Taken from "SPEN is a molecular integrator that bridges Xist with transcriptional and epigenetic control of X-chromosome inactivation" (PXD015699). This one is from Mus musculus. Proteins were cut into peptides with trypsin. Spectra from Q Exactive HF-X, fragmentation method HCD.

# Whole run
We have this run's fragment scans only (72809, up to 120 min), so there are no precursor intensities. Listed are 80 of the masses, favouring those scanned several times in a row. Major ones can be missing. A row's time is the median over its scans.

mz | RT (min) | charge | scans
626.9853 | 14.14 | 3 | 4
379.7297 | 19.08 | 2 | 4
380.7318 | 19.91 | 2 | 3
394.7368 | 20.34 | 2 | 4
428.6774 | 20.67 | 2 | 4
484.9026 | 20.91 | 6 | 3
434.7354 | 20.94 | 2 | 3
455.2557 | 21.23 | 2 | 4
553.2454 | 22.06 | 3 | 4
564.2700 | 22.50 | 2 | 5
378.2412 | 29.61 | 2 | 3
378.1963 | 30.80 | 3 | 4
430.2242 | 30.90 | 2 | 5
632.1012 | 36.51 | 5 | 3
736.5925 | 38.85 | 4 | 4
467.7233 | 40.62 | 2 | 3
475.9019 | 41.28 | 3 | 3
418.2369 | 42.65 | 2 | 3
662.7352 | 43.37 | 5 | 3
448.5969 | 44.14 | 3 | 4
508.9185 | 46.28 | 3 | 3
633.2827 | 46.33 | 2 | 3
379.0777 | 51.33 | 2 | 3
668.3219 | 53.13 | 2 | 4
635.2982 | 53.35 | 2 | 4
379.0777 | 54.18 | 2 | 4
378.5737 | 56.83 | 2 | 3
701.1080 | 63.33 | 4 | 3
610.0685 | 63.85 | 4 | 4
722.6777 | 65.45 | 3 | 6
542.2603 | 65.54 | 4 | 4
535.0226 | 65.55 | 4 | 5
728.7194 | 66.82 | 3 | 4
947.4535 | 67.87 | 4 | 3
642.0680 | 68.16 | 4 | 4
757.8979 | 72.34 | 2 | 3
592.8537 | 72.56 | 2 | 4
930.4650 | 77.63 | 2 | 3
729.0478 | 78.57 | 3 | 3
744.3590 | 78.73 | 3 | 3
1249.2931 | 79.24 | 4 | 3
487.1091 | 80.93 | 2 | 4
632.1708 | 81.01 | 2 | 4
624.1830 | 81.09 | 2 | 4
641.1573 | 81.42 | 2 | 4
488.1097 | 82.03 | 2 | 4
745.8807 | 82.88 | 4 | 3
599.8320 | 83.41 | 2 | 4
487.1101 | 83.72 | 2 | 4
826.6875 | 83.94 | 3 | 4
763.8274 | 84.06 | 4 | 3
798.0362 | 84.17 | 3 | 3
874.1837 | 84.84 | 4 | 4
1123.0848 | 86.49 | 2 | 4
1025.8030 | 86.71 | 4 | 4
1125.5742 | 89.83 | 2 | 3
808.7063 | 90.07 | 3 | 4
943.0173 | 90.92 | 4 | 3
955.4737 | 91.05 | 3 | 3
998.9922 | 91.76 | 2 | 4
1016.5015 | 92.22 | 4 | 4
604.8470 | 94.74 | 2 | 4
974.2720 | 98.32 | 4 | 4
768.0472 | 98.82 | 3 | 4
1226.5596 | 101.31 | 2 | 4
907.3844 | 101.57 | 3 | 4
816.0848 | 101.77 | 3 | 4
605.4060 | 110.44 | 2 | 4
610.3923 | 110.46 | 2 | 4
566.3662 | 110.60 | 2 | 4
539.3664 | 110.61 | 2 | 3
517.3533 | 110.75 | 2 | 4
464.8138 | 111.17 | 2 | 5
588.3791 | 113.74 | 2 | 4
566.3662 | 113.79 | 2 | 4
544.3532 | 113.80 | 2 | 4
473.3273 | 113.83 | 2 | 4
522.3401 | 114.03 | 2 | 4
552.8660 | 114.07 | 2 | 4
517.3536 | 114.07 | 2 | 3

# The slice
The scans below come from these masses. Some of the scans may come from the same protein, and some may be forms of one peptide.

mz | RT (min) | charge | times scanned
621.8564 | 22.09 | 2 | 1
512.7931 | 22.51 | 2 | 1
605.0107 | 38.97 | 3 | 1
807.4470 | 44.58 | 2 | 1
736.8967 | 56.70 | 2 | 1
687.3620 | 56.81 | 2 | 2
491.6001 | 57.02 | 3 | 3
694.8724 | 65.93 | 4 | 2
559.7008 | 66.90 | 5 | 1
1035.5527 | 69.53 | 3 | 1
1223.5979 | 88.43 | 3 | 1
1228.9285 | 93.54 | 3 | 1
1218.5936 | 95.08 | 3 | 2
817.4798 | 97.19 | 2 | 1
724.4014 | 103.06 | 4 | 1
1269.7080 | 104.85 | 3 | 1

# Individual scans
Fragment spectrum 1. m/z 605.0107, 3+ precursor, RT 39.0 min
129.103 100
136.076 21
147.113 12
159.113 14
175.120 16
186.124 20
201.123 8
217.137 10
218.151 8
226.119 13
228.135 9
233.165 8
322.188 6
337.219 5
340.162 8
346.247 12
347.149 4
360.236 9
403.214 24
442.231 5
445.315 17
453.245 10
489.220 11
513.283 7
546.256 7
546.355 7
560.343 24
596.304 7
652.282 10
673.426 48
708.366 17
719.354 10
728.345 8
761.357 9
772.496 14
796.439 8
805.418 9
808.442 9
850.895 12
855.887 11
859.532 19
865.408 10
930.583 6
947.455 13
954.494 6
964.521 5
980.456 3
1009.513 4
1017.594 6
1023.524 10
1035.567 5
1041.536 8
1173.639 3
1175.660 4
Peaks accounted for: y1 +K (147.113), y2 +A (218.151), y3 +K (346.247), y4 +V (445.315), y5 +D (560.343), y6 +L (673.426), y6++ (337.219), y7 +V (772.496), y8 +S (859.532), y10 +SA (1017.594), y12 +SA (1175.660), b2 +GK (186.124), b8 (796.439), b9++ +S (442.231), b10 +A (954.494), b11 +S (1041.536), y1-H2O (129.103), y2-NH3 (201.123), b7-NH3 (708.366), b11-H2O (1023.524), int(PQN) (340.162), int(PQNL) (453.245)
Top hit: GKPQNLSASASVLDVKAK [confident, 99%]

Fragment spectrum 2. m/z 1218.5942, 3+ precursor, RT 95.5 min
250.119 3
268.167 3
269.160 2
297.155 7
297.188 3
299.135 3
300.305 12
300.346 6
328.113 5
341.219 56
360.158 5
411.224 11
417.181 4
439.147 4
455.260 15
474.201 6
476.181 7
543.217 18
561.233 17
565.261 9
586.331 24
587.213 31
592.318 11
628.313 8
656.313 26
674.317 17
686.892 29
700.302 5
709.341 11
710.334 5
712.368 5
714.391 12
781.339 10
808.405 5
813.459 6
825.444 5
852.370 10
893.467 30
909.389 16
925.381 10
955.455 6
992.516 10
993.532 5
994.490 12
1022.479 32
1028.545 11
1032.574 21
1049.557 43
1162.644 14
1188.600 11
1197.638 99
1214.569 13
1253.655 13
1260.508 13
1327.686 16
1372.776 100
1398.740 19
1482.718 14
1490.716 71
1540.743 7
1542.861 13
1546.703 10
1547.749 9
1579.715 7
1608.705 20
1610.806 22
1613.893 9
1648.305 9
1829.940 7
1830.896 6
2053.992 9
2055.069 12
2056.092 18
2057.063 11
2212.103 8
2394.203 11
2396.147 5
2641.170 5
Peaks accounted for: y3 +PPK (341.219), y4 +N (455.260), y5 +H (592.318), y8 +GMI (893.467), y10 +GV (1049.557), y11 +L (1162.644), y13 +PL (1372.776), y13++ (686.892), y15 +GL (1542.861), y20 (2056.092), y20++ (1028.545), y24++ (1197.638), y29++ (1490.716), b3 +DLM (360.158), b4 +G (417.181), b5 +G (474.201), b6 +S (561.233), b7 +L (674.317), b12 (1260.508), y32-NH3++ (1610.806), b6-H2O (543.217), b7-H2O (656.313), int(GLP) (268.167), int(PN[Deamidated]D) (328.113), int(PGPSPE) (565.261), int(PN[Deamidated]DMQ) (587.213)
Top hit: DLMGGSLPN[Deamidated]DMQPGPSPESEAGLPLLGVGMIHNPPK [tentative, 45%] or DLMGGSLPNDMQ[Deamidated]PGPSPESEAGLPLLGVGMIHNPPK [tentative, 40%]
Too few site-determining ions to place the modification firmly.

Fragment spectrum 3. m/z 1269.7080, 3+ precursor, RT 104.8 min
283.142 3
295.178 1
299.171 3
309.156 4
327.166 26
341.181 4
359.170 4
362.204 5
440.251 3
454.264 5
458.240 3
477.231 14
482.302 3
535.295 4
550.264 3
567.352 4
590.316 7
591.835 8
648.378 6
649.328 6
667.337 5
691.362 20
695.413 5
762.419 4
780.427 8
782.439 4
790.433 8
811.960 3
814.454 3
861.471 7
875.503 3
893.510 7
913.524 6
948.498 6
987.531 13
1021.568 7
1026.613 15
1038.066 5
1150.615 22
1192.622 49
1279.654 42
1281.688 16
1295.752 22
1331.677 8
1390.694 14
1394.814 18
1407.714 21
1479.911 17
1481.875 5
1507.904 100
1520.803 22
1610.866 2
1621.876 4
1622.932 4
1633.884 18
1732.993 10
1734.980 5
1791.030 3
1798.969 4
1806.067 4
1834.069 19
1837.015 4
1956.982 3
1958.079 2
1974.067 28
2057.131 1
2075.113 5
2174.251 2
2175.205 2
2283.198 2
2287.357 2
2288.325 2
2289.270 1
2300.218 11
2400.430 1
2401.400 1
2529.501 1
Peaks accounted for: y3 +QSK (362.204), y4 +D (477.231), y5 +L (590.316), y6 +T (691.362), y7 +V (790.433), y8 +A (861.471), y9 +S (948.498), y11 +PF (1192.622), y12 +S (1279.654), y13 +Q (1407.714), y14 +L (1520.803), y15 +L (1633.884), y19 (1974.067), y19++ (987.531), y20 +T (2075.113), y22 +PQ (2300.218), y22++ (1150.615), b8 (913.524), b9 +L (1026.613), b13 (1394.814), b14 +L (1507.904), b16 +PQ (1732.993), b17 +T (1834.069), b21 (2174.251), b22 +L (2287.357), b23 +L (2400.430), y13-NH3 (1390.694), y22-NH3 (2283.198), b20-H2O (2057.131), a14 (1479.911), a17 (1806.067), int(PQT-H2O) (309.156), int(PQT) (327.166), int(PGSV) (341.181), int(PNF) (359.170), int(LPQT) (440.251), int(PGSVL) (454.264), int(PNFV) (458.240), int(PSALL) (482.302), int(PGSVLL) (567.352)
Top hit: VLPNFVSRLPSALLPQTPGSVLLQSPFSAVTLDQSK [confident, 99%]

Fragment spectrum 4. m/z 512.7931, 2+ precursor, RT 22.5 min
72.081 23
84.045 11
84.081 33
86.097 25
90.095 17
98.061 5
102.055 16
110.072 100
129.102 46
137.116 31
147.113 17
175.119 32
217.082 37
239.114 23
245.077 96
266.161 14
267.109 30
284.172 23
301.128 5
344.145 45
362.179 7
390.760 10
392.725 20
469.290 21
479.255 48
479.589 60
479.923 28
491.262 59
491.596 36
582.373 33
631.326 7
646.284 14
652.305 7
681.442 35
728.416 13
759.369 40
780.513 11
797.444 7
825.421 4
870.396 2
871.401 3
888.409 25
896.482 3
Peaks accounted for: y1 +K (147.113), y2 +H (284.172), y4 +GK (469.290), y5 +L (582.373), y6 +V (681.442), y7 +V (780.513), y7++ (390.760), b2 +DE (245.077), b3 +V (344.145), y1-H2O (129.102), y2-H2O (266.161), a2 (217.082), imm. V (72.081), imm. E-H2O (84.045), imm. K-NH3 (84.081), imm. L/I (86.097), imm. E (102.055), imm. H (110.072)
Top hit: DEVVLGKHK [confident, 99%]

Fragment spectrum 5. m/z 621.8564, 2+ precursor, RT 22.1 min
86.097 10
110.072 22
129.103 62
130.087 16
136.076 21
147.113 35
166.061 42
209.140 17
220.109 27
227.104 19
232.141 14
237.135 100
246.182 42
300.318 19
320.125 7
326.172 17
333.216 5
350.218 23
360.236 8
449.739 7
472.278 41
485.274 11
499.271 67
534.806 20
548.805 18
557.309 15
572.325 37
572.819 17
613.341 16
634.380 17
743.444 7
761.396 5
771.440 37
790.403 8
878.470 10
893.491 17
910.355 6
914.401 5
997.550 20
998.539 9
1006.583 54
Peaks accounted for: y1 +K (147.113), y2 +V (246.182), y4 +PE (472.278), y7 +QRH (893.491), y8 +L (1006.583), y9++ +H (572.325), b2 +VH (237.135), b3 +L (350.218), b5 +QR (634.380), b6 +H (771.440), b8++ +PE (499.271), b9++ +V (548.805), y1-H2O (129.103), y1-NH3 (130.087), a2 (209.140), a6 (743.444), precursor-NH3++ (613.341), int(PE) (227.104), int(PEV) (326.172), imm. L/I (86.097), imm. H (110.072)
Top hit: VHLQRHPEVK [confident, 99%]

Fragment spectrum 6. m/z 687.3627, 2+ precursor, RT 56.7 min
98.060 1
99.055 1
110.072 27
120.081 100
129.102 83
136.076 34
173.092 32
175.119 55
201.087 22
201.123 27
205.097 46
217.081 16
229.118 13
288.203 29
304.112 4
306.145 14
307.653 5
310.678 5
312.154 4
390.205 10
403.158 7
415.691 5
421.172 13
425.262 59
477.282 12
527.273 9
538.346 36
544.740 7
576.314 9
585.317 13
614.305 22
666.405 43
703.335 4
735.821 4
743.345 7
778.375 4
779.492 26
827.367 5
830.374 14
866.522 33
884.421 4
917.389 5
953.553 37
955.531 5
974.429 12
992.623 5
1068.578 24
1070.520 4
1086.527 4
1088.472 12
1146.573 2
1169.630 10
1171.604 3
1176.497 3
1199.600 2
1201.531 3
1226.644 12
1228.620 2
Peaks accounted for: y1 +R (175.119), y2 +L (288.203), y3 +H (425.262), y4 +I (538.346), y5 +Q (666.405), y6 +L (779.492), y7 +S (866.522), y8 +S (953.553), y8++ (477.282), y9 +D (1068.578), y10 +T (1169.630), y10++ (585.317), y11 +G (1226.644), b2 +FG (205.097), b3 +T (306.145), b4 +D (421.172), b10 (1086.527), b11 +L (1199.600), y10-H2O++ (576.314), b4-H2O (403.158), a11 (1171.604), int(SL) (201.123), int(TD) (217.081), int(TDS) (304.112), imm. H (110.072), imm. F (120.081)
Top hit: FGTDSSLQIHLR [confident, 99%]

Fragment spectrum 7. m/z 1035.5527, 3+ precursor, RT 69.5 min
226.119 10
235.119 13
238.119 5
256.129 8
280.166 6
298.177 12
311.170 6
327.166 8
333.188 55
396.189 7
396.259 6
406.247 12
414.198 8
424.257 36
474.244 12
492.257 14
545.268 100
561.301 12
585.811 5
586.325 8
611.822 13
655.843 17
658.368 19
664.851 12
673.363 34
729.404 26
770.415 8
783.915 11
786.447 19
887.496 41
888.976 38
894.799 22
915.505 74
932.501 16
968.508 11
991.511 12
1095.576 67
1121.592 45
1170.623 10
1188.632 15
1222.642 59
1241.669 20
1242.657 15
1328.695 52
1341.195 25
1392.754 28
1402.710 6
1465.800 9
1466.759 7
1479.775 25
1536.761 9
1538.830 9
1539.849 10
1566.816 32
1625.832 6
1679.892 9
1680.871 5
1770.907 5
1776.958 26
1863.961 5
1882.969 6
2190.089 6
Peaks accounted for: y3 +GTR (333.188), y5 +PD (545.268), y6 +K (673.363), y7 +L (786.447), y8 +T (887.496), y10 +SF (1121.592), y10++ (561.301), y11 +T (1222.642), y11++ (611.822), y13 +GL (1392.754), y14 +S (1479.775), y15 +S (1566.816), y15++ (783.915), y16 +L (1679.892), y17 +P (1776.958), y17++ (888.976), y18 +S (1863.961), y18++ (932.501), y22++ (1095.576), y24++ +SV (1188.632), y27++ +PHA (1341.195), b3 +[Gln->pyro-Glu]-QAK (311.170), b4 +L (424.257), b6 +PH (658.368), b7 +A (729.404), b9 +SV (915.505), b12 +PSA (1170.623), b12++ (585.811), b13 +A (1241.669), b14 +S (1328.695), b14++ (664.851), b16 +PL (1538.830), b4-H2O (406.247), b14-H2O++ (655.843), a4 (396.259), int(PH) (235.119), int(PSA-H2O) (238.119), int(PSA) (256.129), int(SPL-H2O) (280.166), int(SPL) (298.177), int(PSAA) (327.166), int(PSAAS) (414.198), int(PHASV) (492.257)
Top hit: [Gln->pyro-Glu]-QAKLPHASVPSAASPLSSGLTSFTLKPDGTR [confident, 99%]

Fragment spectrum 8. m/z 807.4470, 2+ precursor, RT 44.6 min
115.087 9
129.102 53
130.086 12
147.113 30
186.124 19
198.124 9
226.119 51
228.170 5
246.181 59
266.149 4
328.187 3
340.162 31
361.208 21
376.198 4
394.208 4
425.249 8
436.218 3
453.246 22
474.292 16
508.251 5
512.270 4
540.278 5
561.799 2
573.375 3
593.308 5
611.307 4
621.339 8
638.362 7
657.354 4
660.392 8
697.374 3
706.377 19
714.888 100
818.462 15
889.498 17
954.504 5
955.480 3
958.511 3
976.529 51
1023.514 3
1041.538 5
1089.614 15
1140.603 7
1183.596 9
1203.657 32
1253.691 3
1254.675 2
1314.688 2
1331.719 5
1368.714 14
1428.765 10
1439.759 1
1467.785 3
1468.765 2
Compared with scan 1, the neutral mass is about 199.13 Da lighter. Shared peaks include that scan's b2, b10, b11 and y1. Moved by the same mass: scan 1's y4 to 246.181 (y2 here), y5 to 361.208 (y3 here), y6 to 474.292 (y4 here), y8 to 660.392 (y6 here), y10 to 818.462 (y8 here).
Peaks accounted for: y1 +K (147.113), y2 +V (246.181), y3 +D (361.208), y4 +L (474.292), y6 +SV (660.392), y8 +SA (818.462), y9 +A (889.498), y10 +S (976.529), y11 +L (1089.614), y12 +N (1203.657), y13 +Q (1331.719), y14 +P (1428.765), y14++ (714.888), b2 +GK (186.124), b6 (638.362), b10 (954.504), b11 +S (1041.538), b12 +V (1140.603), b13 +L (1253.691), b14 +D (1368.714), b15 +V (1467.785), y1-H2O (129.102), y1-NH3 (130.086), y2-H2O (228.170), y13-NH3 (1314.688), y13-H2O++ (657.354), y14-NH3++ (706.377), b3-NH3 (266.149), b4-NH3 (394.208), b5-NH3 (508.251), b6-NH3 (621.339), b11-H2O (1023.514), b12-H2O++ (561.799), int(PQ-CO) (198.124), int(PQ) (226.119), int(VLD) (328.187), int(PQN) (340.162), int(PQNL) (453.246), int(PQNLS) (540.278)
Top hit: GKPQNLSASASVLDVK [confident, 99%]

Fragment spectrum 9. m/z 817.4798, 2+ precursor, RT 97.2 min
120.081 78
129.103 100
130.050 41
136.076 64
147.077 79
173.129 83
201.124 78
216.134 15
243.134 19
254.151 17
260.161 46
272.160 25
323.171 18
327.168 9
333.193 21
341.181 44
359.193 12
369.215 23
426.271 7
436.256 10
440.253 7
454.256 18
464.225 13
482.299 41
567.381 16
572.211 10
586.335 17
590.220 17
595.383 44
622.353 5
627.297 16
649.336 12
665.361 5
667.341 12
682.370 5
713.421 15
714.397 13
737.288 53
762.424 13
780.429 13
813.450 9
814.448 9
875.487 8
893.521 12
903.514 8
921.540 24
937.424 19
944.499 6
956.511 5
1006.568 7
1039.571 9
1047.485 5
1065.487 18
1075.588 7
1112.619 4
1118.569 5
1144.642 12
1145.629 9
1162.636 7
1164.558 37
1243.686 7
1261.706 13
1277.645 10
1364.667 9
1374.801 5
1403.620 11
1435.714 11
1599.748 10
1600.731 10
Peaks accounted for: y1 +Q (147.077), y2 +L (260.161), y7 (713.421), y10 +PQT (1039.571), b4 (369.215), b5 +L (482.299), b6 +L (595.383), b9 +PQT (921.540), b12 +PGS (1162.636), b13 +V (1261.706), b14 +L (1374.801), y1-NH3 (130.050), y2-NH3 (243.134), b12-H2O (1144.642), b12-NH3 (1145.629), int(SAL-H2O) (254.151), int(SAL) (272.160), int(PQT) (327.168), int(PGSV) (341.181), int(LPQT) (440.253)
Top hit: LPSALLPQTPGSVLLQ [confident, 99%]

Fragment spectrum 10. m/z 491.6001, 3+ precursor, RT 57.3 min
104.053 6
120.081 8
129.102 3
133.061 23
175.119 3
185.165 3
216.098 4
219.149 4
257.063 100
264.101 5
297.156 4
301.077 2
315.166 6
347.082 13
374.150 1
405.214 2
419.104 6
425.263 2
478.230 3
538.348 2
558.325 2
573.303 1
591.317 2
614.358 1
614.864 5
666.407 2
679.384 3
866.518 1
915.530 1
Relative to scan 6, the neutral mass is about 99.07 Da heavier. Shared peaks include that scan's y1, y3, y4, y5 and y7. Shifted by that mass: that scan's b3 to 405.214 (b4 here).
Peaks accounted for: y1 +R (175.119), y3 +HL (425.263), y4 +I (538.348), y5 +Q (666.407), y7 +SL (866.518), b4 (405.214), a2 (219.149), imm. F (120.081)
Top hit: VFGTDSSLQIHLR [fairly confident, 90%]

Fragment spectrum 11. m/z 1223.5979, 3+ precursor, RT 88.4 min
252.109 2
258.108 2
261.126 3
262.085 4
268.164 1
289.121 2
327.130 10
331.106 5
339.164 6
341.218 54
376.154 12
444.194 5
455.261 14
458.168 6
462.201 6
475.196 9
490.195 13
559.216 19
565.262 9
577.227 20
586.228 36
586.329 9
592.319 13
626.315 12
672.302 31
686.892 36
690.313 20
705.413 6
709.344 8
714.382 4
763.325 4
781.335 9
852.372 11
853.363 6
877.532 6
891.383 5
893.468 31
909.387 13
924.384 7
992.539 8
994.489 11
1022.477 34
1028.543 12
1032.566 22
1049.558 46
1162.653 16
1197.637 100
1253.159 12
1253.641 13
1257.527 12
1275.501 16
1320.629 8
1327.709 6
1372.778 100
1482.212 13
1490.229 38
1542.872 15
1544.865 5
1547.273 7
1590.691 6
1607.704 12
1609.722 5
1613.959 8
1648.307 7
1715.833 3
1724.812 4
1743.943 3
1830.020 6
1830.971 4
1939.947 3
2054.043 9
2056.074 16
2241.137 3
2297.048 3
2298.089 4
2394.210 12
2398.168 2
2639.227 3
Peaks accounted for: y3 +PPK (341.218), y4 +N (455.261), y5 +H (592.319), y6 +I (705.413), y8 +GM (893.468), y9 +V (992.539), y10 +G (1049.558), y11 +L (1162.653), y13 +PL (1372.778), y13++ (686.892), y15 +GL (1542.872), y18 +SEA (1830.020), y20 +PE (2056.074), y20++ (1028.543), y24 (2394.210), y24++ (1197.637), y29++ (1490.229), b3 +DLM[Oxidation] (376.154), b5 +GG (490.195), b6 +S (577.227), b7 +L (690.313), b23 (2297.048), y25-NH3++ (1253.159), b6-H2O (559.216), b7-CH4SO (626.315), b7-H2O (672.302), b12-H2O (1257.527), a5 (462.201), int(HN) (252.109), int(EAG) (258.108), int(LM[Oxidation]) (261.126), int(M[Oxidation]GG) (262.085), int(GLP) (268.164), int(PND) (327.130), int(PGPS) (339.164), int(PNDM) (458.168), int(PGPSPE) (565.262), int(PNDMQ) (586.228)
Top hit: DLM[Oxidation]GGSLPNDMQPGPSPESEAGLPLLGVGMIHNPPK [fairly confident, 90%]

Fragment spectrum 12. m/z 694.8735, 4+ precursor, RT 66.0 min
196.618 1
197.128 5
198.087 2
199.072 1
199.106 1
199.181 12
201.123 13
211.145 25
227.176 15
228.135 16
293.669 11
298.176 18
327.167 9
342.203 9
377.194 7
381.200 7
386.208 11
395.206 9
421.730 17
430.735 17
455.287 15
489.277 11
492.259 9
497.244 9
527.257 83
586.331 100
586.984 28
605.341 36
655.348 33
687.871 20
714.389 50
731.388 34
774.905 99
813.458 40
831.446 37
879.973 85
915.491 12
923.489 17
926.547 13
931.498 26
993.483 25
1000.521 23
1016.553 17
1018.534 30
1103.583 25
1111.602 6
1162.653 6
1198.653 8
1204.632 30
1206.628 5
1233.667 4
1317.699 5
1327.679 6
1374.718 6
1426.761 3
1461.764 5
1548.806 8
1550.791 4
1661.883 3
Peaks accounted for: y5 (527.257), y6 +K (655.348), y9 +FTL (1016.553), y10 +S (1103.583), y11 +T (1204.632), y13++ +GL (687.871), y14 +S (1461.764), y14++ (731.388), y15 +S (1548.806), y15++ (774.905), y16 +L (1661.883), y16++ (831.446), y17++ +P (879.973), y17+++ (586.984), y18++ +S (923.489), b2 +LP (211.145), b6 (605.341), b9++ +PSA (430.735), b10 +A (931.498), b11 +S (1018.534), y25-NH3++ (1206.628), b8-H2O++ (386.208), b9-H2O++ (421.730), b11-H2O (1000.521), int(VP) (197.128), int(LS) (201.123), int(SPL) (298.176), int(PSAA) (327.167), int(HASV) (395.206), int(PHASV) (492.259)
Top hit: LPHASVPSAASPLSSGLTSFTLKPD[Dehydrated]GTR [tentative, 45%] or LPHASVPSAASPLSSGLTSFTLKPDGT[Dehydrated]R [tentative, 40%] or anything else [doubtful, 15%]
Too few site-determining ions to place the modification firmly.

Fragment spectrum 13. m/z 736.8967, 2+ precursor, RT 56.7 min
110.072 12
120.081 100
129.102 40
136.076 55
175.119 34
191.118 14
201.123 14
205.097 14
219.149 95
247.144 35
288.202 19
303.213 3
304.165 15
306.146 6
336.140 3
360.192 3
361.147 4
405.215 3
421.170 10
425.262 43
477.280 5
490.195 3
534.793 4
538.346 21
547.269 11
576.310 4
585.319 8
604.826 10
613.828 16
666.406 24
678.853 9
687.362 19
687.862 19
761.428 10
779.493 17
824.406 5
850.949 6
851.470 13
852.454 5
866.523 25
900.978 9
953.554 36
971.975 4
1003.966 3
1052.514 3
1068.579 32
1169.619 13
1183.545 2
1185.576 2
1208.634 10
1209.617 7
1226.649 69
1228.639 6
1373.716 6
Same neutral mass as scan 10, in a different charge state. The peaks in common include that scan's b4, y1, y3, y4, y5 and y7.
Peaks accounted for: y1 +R (175.119), y2 +L (288.202), y3 +H (425.262), y4 +I (538.346), y5 +Q (666.406), y6 +L (779.493), y7 +S (866.523), y8 +S (953.554), y8++ (477.280), y9 +D (1068.579), y9++ (534.793), y10 +T (1169.619), y10++ (585.319), y11 +G (1226.649), y11++ (613.828), y12 +F (1373.716), y12++ (687.362), b2 +VF (247.144), b3 +G (304.165), b4 +T (405.215), y10-H2O++ (576.310), y11-H2O (1208.634), y11-NH3 (1209.617), y11-H2O++ (604.826), y12-NH3++ (678.853), a2 (219.149), int(SL) (201.123), int(FG) (205.097), int(FGT) (306.146), int(FGTD) (421.170), imm. H (110.072), imm. F (120.081), y12++ M+1 (687.862)
Top hit: VFGTDSSLQIHLR [confident, 99%]

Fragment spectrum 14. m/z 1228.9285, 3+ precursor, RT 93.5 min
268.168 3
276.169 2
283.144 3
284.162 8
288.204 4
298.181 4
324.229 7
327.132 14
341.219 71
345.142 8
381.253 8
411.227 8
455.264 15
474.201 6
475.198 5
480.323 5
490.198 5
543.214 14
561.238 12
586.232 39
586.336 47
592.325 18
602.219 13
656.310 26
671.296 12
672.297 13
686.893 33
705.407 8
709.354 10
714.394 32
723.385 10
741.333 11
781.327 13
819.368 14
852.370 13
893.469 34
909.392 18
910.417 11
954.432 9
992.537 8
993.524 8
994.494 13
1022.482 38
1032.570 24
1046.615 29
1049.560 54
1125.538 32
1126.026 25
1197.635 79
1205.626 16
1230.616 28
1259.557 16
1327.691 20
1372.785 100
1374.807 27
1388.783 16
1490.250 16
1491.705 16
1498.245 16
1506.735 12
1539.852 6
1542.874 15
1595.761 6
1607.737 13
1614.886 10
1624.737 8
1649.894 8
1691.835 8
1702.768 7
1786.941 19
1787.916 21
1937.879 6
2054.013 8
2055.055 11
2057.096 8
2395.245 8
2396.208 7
Relative to scan 11, the neutral mass is about 15.99 Da heavier. Recurring here: scan 11's y6, y8, y9, y10, y13, y13++, y15 and y24++. Shifted by that mass, divided by the ion's charge: that scan's y29++ to 1498.245.
Peaks accounted for: y3 +PPK (341.219), y4 +N (455.264), y5 +H (592.325), y6 +I (705.407), y8 +GM (893.469), y9 +V (992.537), y10 +G (1049.560), y13 +PLL (1372.785), y13++ (686.893), y15 +GL (1542.874), y24++ (1197.635), y29++ (1498.245), b5 (490.198), b7-H2O (672.297), int(GLP) (268.168), int(QPG) (283.144), int(LPL) (324.229), int(PND) (327.132), int(SEAG) (345.142), int(GLPL) (381.253), int(PLLGV) (480.323)
Top hit: DLM[Oxidation]GGSLPNDM[Oxidation]QPGPSPESEAGLPLLGVGMIHNPPK [fairly confident, 90%]

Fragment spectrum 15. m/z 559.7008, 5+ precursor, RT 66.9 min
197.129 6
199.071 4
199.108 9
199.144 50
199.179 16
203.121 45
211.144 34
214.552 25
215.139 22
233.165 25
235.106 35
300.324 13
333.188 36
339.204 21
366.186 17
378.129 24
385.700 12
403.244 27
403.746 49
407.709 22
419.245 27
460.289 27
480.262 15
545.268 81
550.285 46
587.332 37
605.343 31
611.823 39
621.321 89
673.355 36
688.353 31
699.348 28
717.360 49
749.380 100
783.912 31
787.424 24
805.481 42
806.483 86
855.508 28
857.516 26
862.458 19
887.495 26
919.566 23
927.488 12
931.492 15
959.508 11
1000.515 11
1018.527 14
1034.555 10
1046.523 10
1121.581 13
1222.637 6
Compared with scan 7, the neutral mass is about 310.17 Da lighter. Shared peaks include that scan's y3, y5, y6, y8, y10, y11, y11++ and y15++. Moved by the same mass: that scan's b7 to 419.245 (b4 here), b9 to 605.343 (b6 here), b13 to 931.492 (b10 here), b14 to 1018.527 (b11 here).
Peaks accounted for: y3 +GTR (333.188), y5 +PD (545.268), y6 +K (673.355), y8 +TL (887.495), y9 +F (1034.555), y10 +S (1121.581), y11 +T (1222.637), y11++ (611.823), y15++ (783.912), b2 +LP (211.144), b4 +HA (419.245), b6 +SV (605.343), b10 (931.492), b11 +S (1018.527), y13-NH3++ (688.353), y19-NH3++ (959.508), b6-H2O (587.332), b11-H2O (1000.515)
Top hit: LPHASVPSAASPLSSGLTSFTLKPDGTR [fairly confident, 90%]

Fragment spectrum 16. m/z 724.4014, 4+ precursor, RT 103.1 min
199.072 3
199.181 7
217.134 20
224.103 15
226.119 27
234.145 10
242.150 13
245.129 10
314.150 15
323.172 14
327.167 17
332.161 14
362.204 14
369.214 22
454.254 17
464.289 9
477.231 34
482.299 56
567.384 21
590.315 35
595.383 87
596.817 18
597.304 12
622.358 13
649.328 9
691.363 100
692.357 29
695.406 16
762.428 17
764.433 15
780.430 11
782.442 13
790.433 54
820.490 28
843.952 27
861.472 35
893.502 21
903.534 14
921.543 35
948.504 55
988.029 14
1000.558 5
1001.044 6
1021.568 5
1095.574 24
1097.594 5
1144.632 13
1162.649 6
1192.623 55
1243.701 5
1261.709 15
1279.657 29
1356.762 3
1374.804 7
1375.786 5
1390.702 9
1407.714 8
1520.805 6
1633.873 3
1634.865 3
Against scan 3, this peptide measures about 912.53 Da lighter. The peaks in common include scan 3's y7, y8, y9, y11, y12, y13, y14 and y15. Shifted by that mass: scan 3's b13 to 482.299 (b5 here), b14 to 595.383 (b6 here), b17 to 921.543 (b9 here), b21 to 1261.709 (b13 here), b22 to 1374.804 (b14 here).
Peaks accounted for: y2 +SK (234.145), y3 +Q (362.204), y4 +D (477.231), y5 +L (590.315), y6 +T (691.363), y7 +V (790.433), y8 +A (861.472), y9 +S (948.504), y10 +F (1095.574), y11 +P (1192.623), y11++ (596.817), y12 +S (1279.657), y13 +Q (1407.714), y14 +L (1520.805), y15 +L (1633.873), b4 (369.214), b5 +L (482.299), b6 +L (595.383), b8 +PQ (820.490), b9 +T (921.543), b12 +PGS (1162.649), b13 +V (1261.709), b14 +L (1374.804), b5-H2O (464.289), b9-H2O (903.534), b12-H2O (1144.632), b13-H2O (1243.701), a6 (567.384), int(PF-CO) (217.134), int(PQ) (226.119), int(LQ) (242.150), int(PF) (245.129), int(SPF-H2O) (314.150), int(PQT) (327.167), int(SPF) (332.161), y15 M+1 (1634.865)
Top hit: LPSALLPQTPGSVLLQSPFSAVTLDQSK [confident, 99%]

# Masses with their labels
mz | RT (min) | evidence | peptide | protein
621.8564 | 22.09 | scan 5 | VHLQRHPEVK | Sall4
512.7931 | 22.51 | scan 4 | DEVVLGKHK | Sall4
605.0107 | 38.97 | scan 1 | GKPQNLSASASVLDVKAK | Sall4
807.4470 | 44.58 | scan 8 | GKPQNLSASASVLDVK | Sall4
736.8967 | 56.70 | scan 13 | VFGTDSSLQIHLR | Sall4
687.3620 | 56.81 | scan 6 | FGTDSSLQIHLR | Sall4
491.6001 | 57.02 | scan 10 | VFGTDSSLQIHLR | Sall4
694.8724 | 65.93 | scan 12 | LPHASVPSAASPLSSGLTSFTLKPD[Dehydrated]GTR (site uncertain) | Sall4
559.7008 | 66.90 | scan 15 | LPHASVPSAASPLSSGLTSFTLKPDGTR | Sall4
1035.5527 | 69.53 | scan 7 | [Gln->pyro-Glu]-QAKLPHASVPSAASPLSSGLTSFTLKPDGTR | Sall4
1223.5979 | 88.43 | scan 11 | DLM[Oxidation]GGSLPNDMQPGPSPESEAGLPLLGVGMIHNPPK | Sall4
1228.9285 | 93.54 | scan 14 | DLM[Oxidation]GGSLPNDM[Oxidation]QPGPSPESEAGLPLLGVGMIHNPPK | Sall4
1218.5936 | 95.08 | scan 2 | DLMGGSLPN[Deamidated]DMQPGPSPESEAGLPLLGVGMIHNPPK (site uncertain) | Sall4
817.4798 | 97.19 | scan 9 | LPSALLPQTPGSVLLQ | Sall4
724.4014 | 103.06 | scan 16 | LPSALLPQTPGSVLLQSPFSAVTLDQSK | Sall4
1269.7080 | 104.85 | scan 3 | VLPNFVSRLPSALLPQTPGSVLLQSPFSAVTLDQSK | Sall4

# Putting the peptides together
- Scans 1, 2, 3, 4, 5, 6, 7, 8, 9, 10, 11, 12, 13, 14, 15 and 16: 12 peptides of Sal-like protein 4 (Sall4, Q8BX22). These scans cover residues 292-358, 362-388, 395-407, 432-441 and 504-539 of its 1067 residues.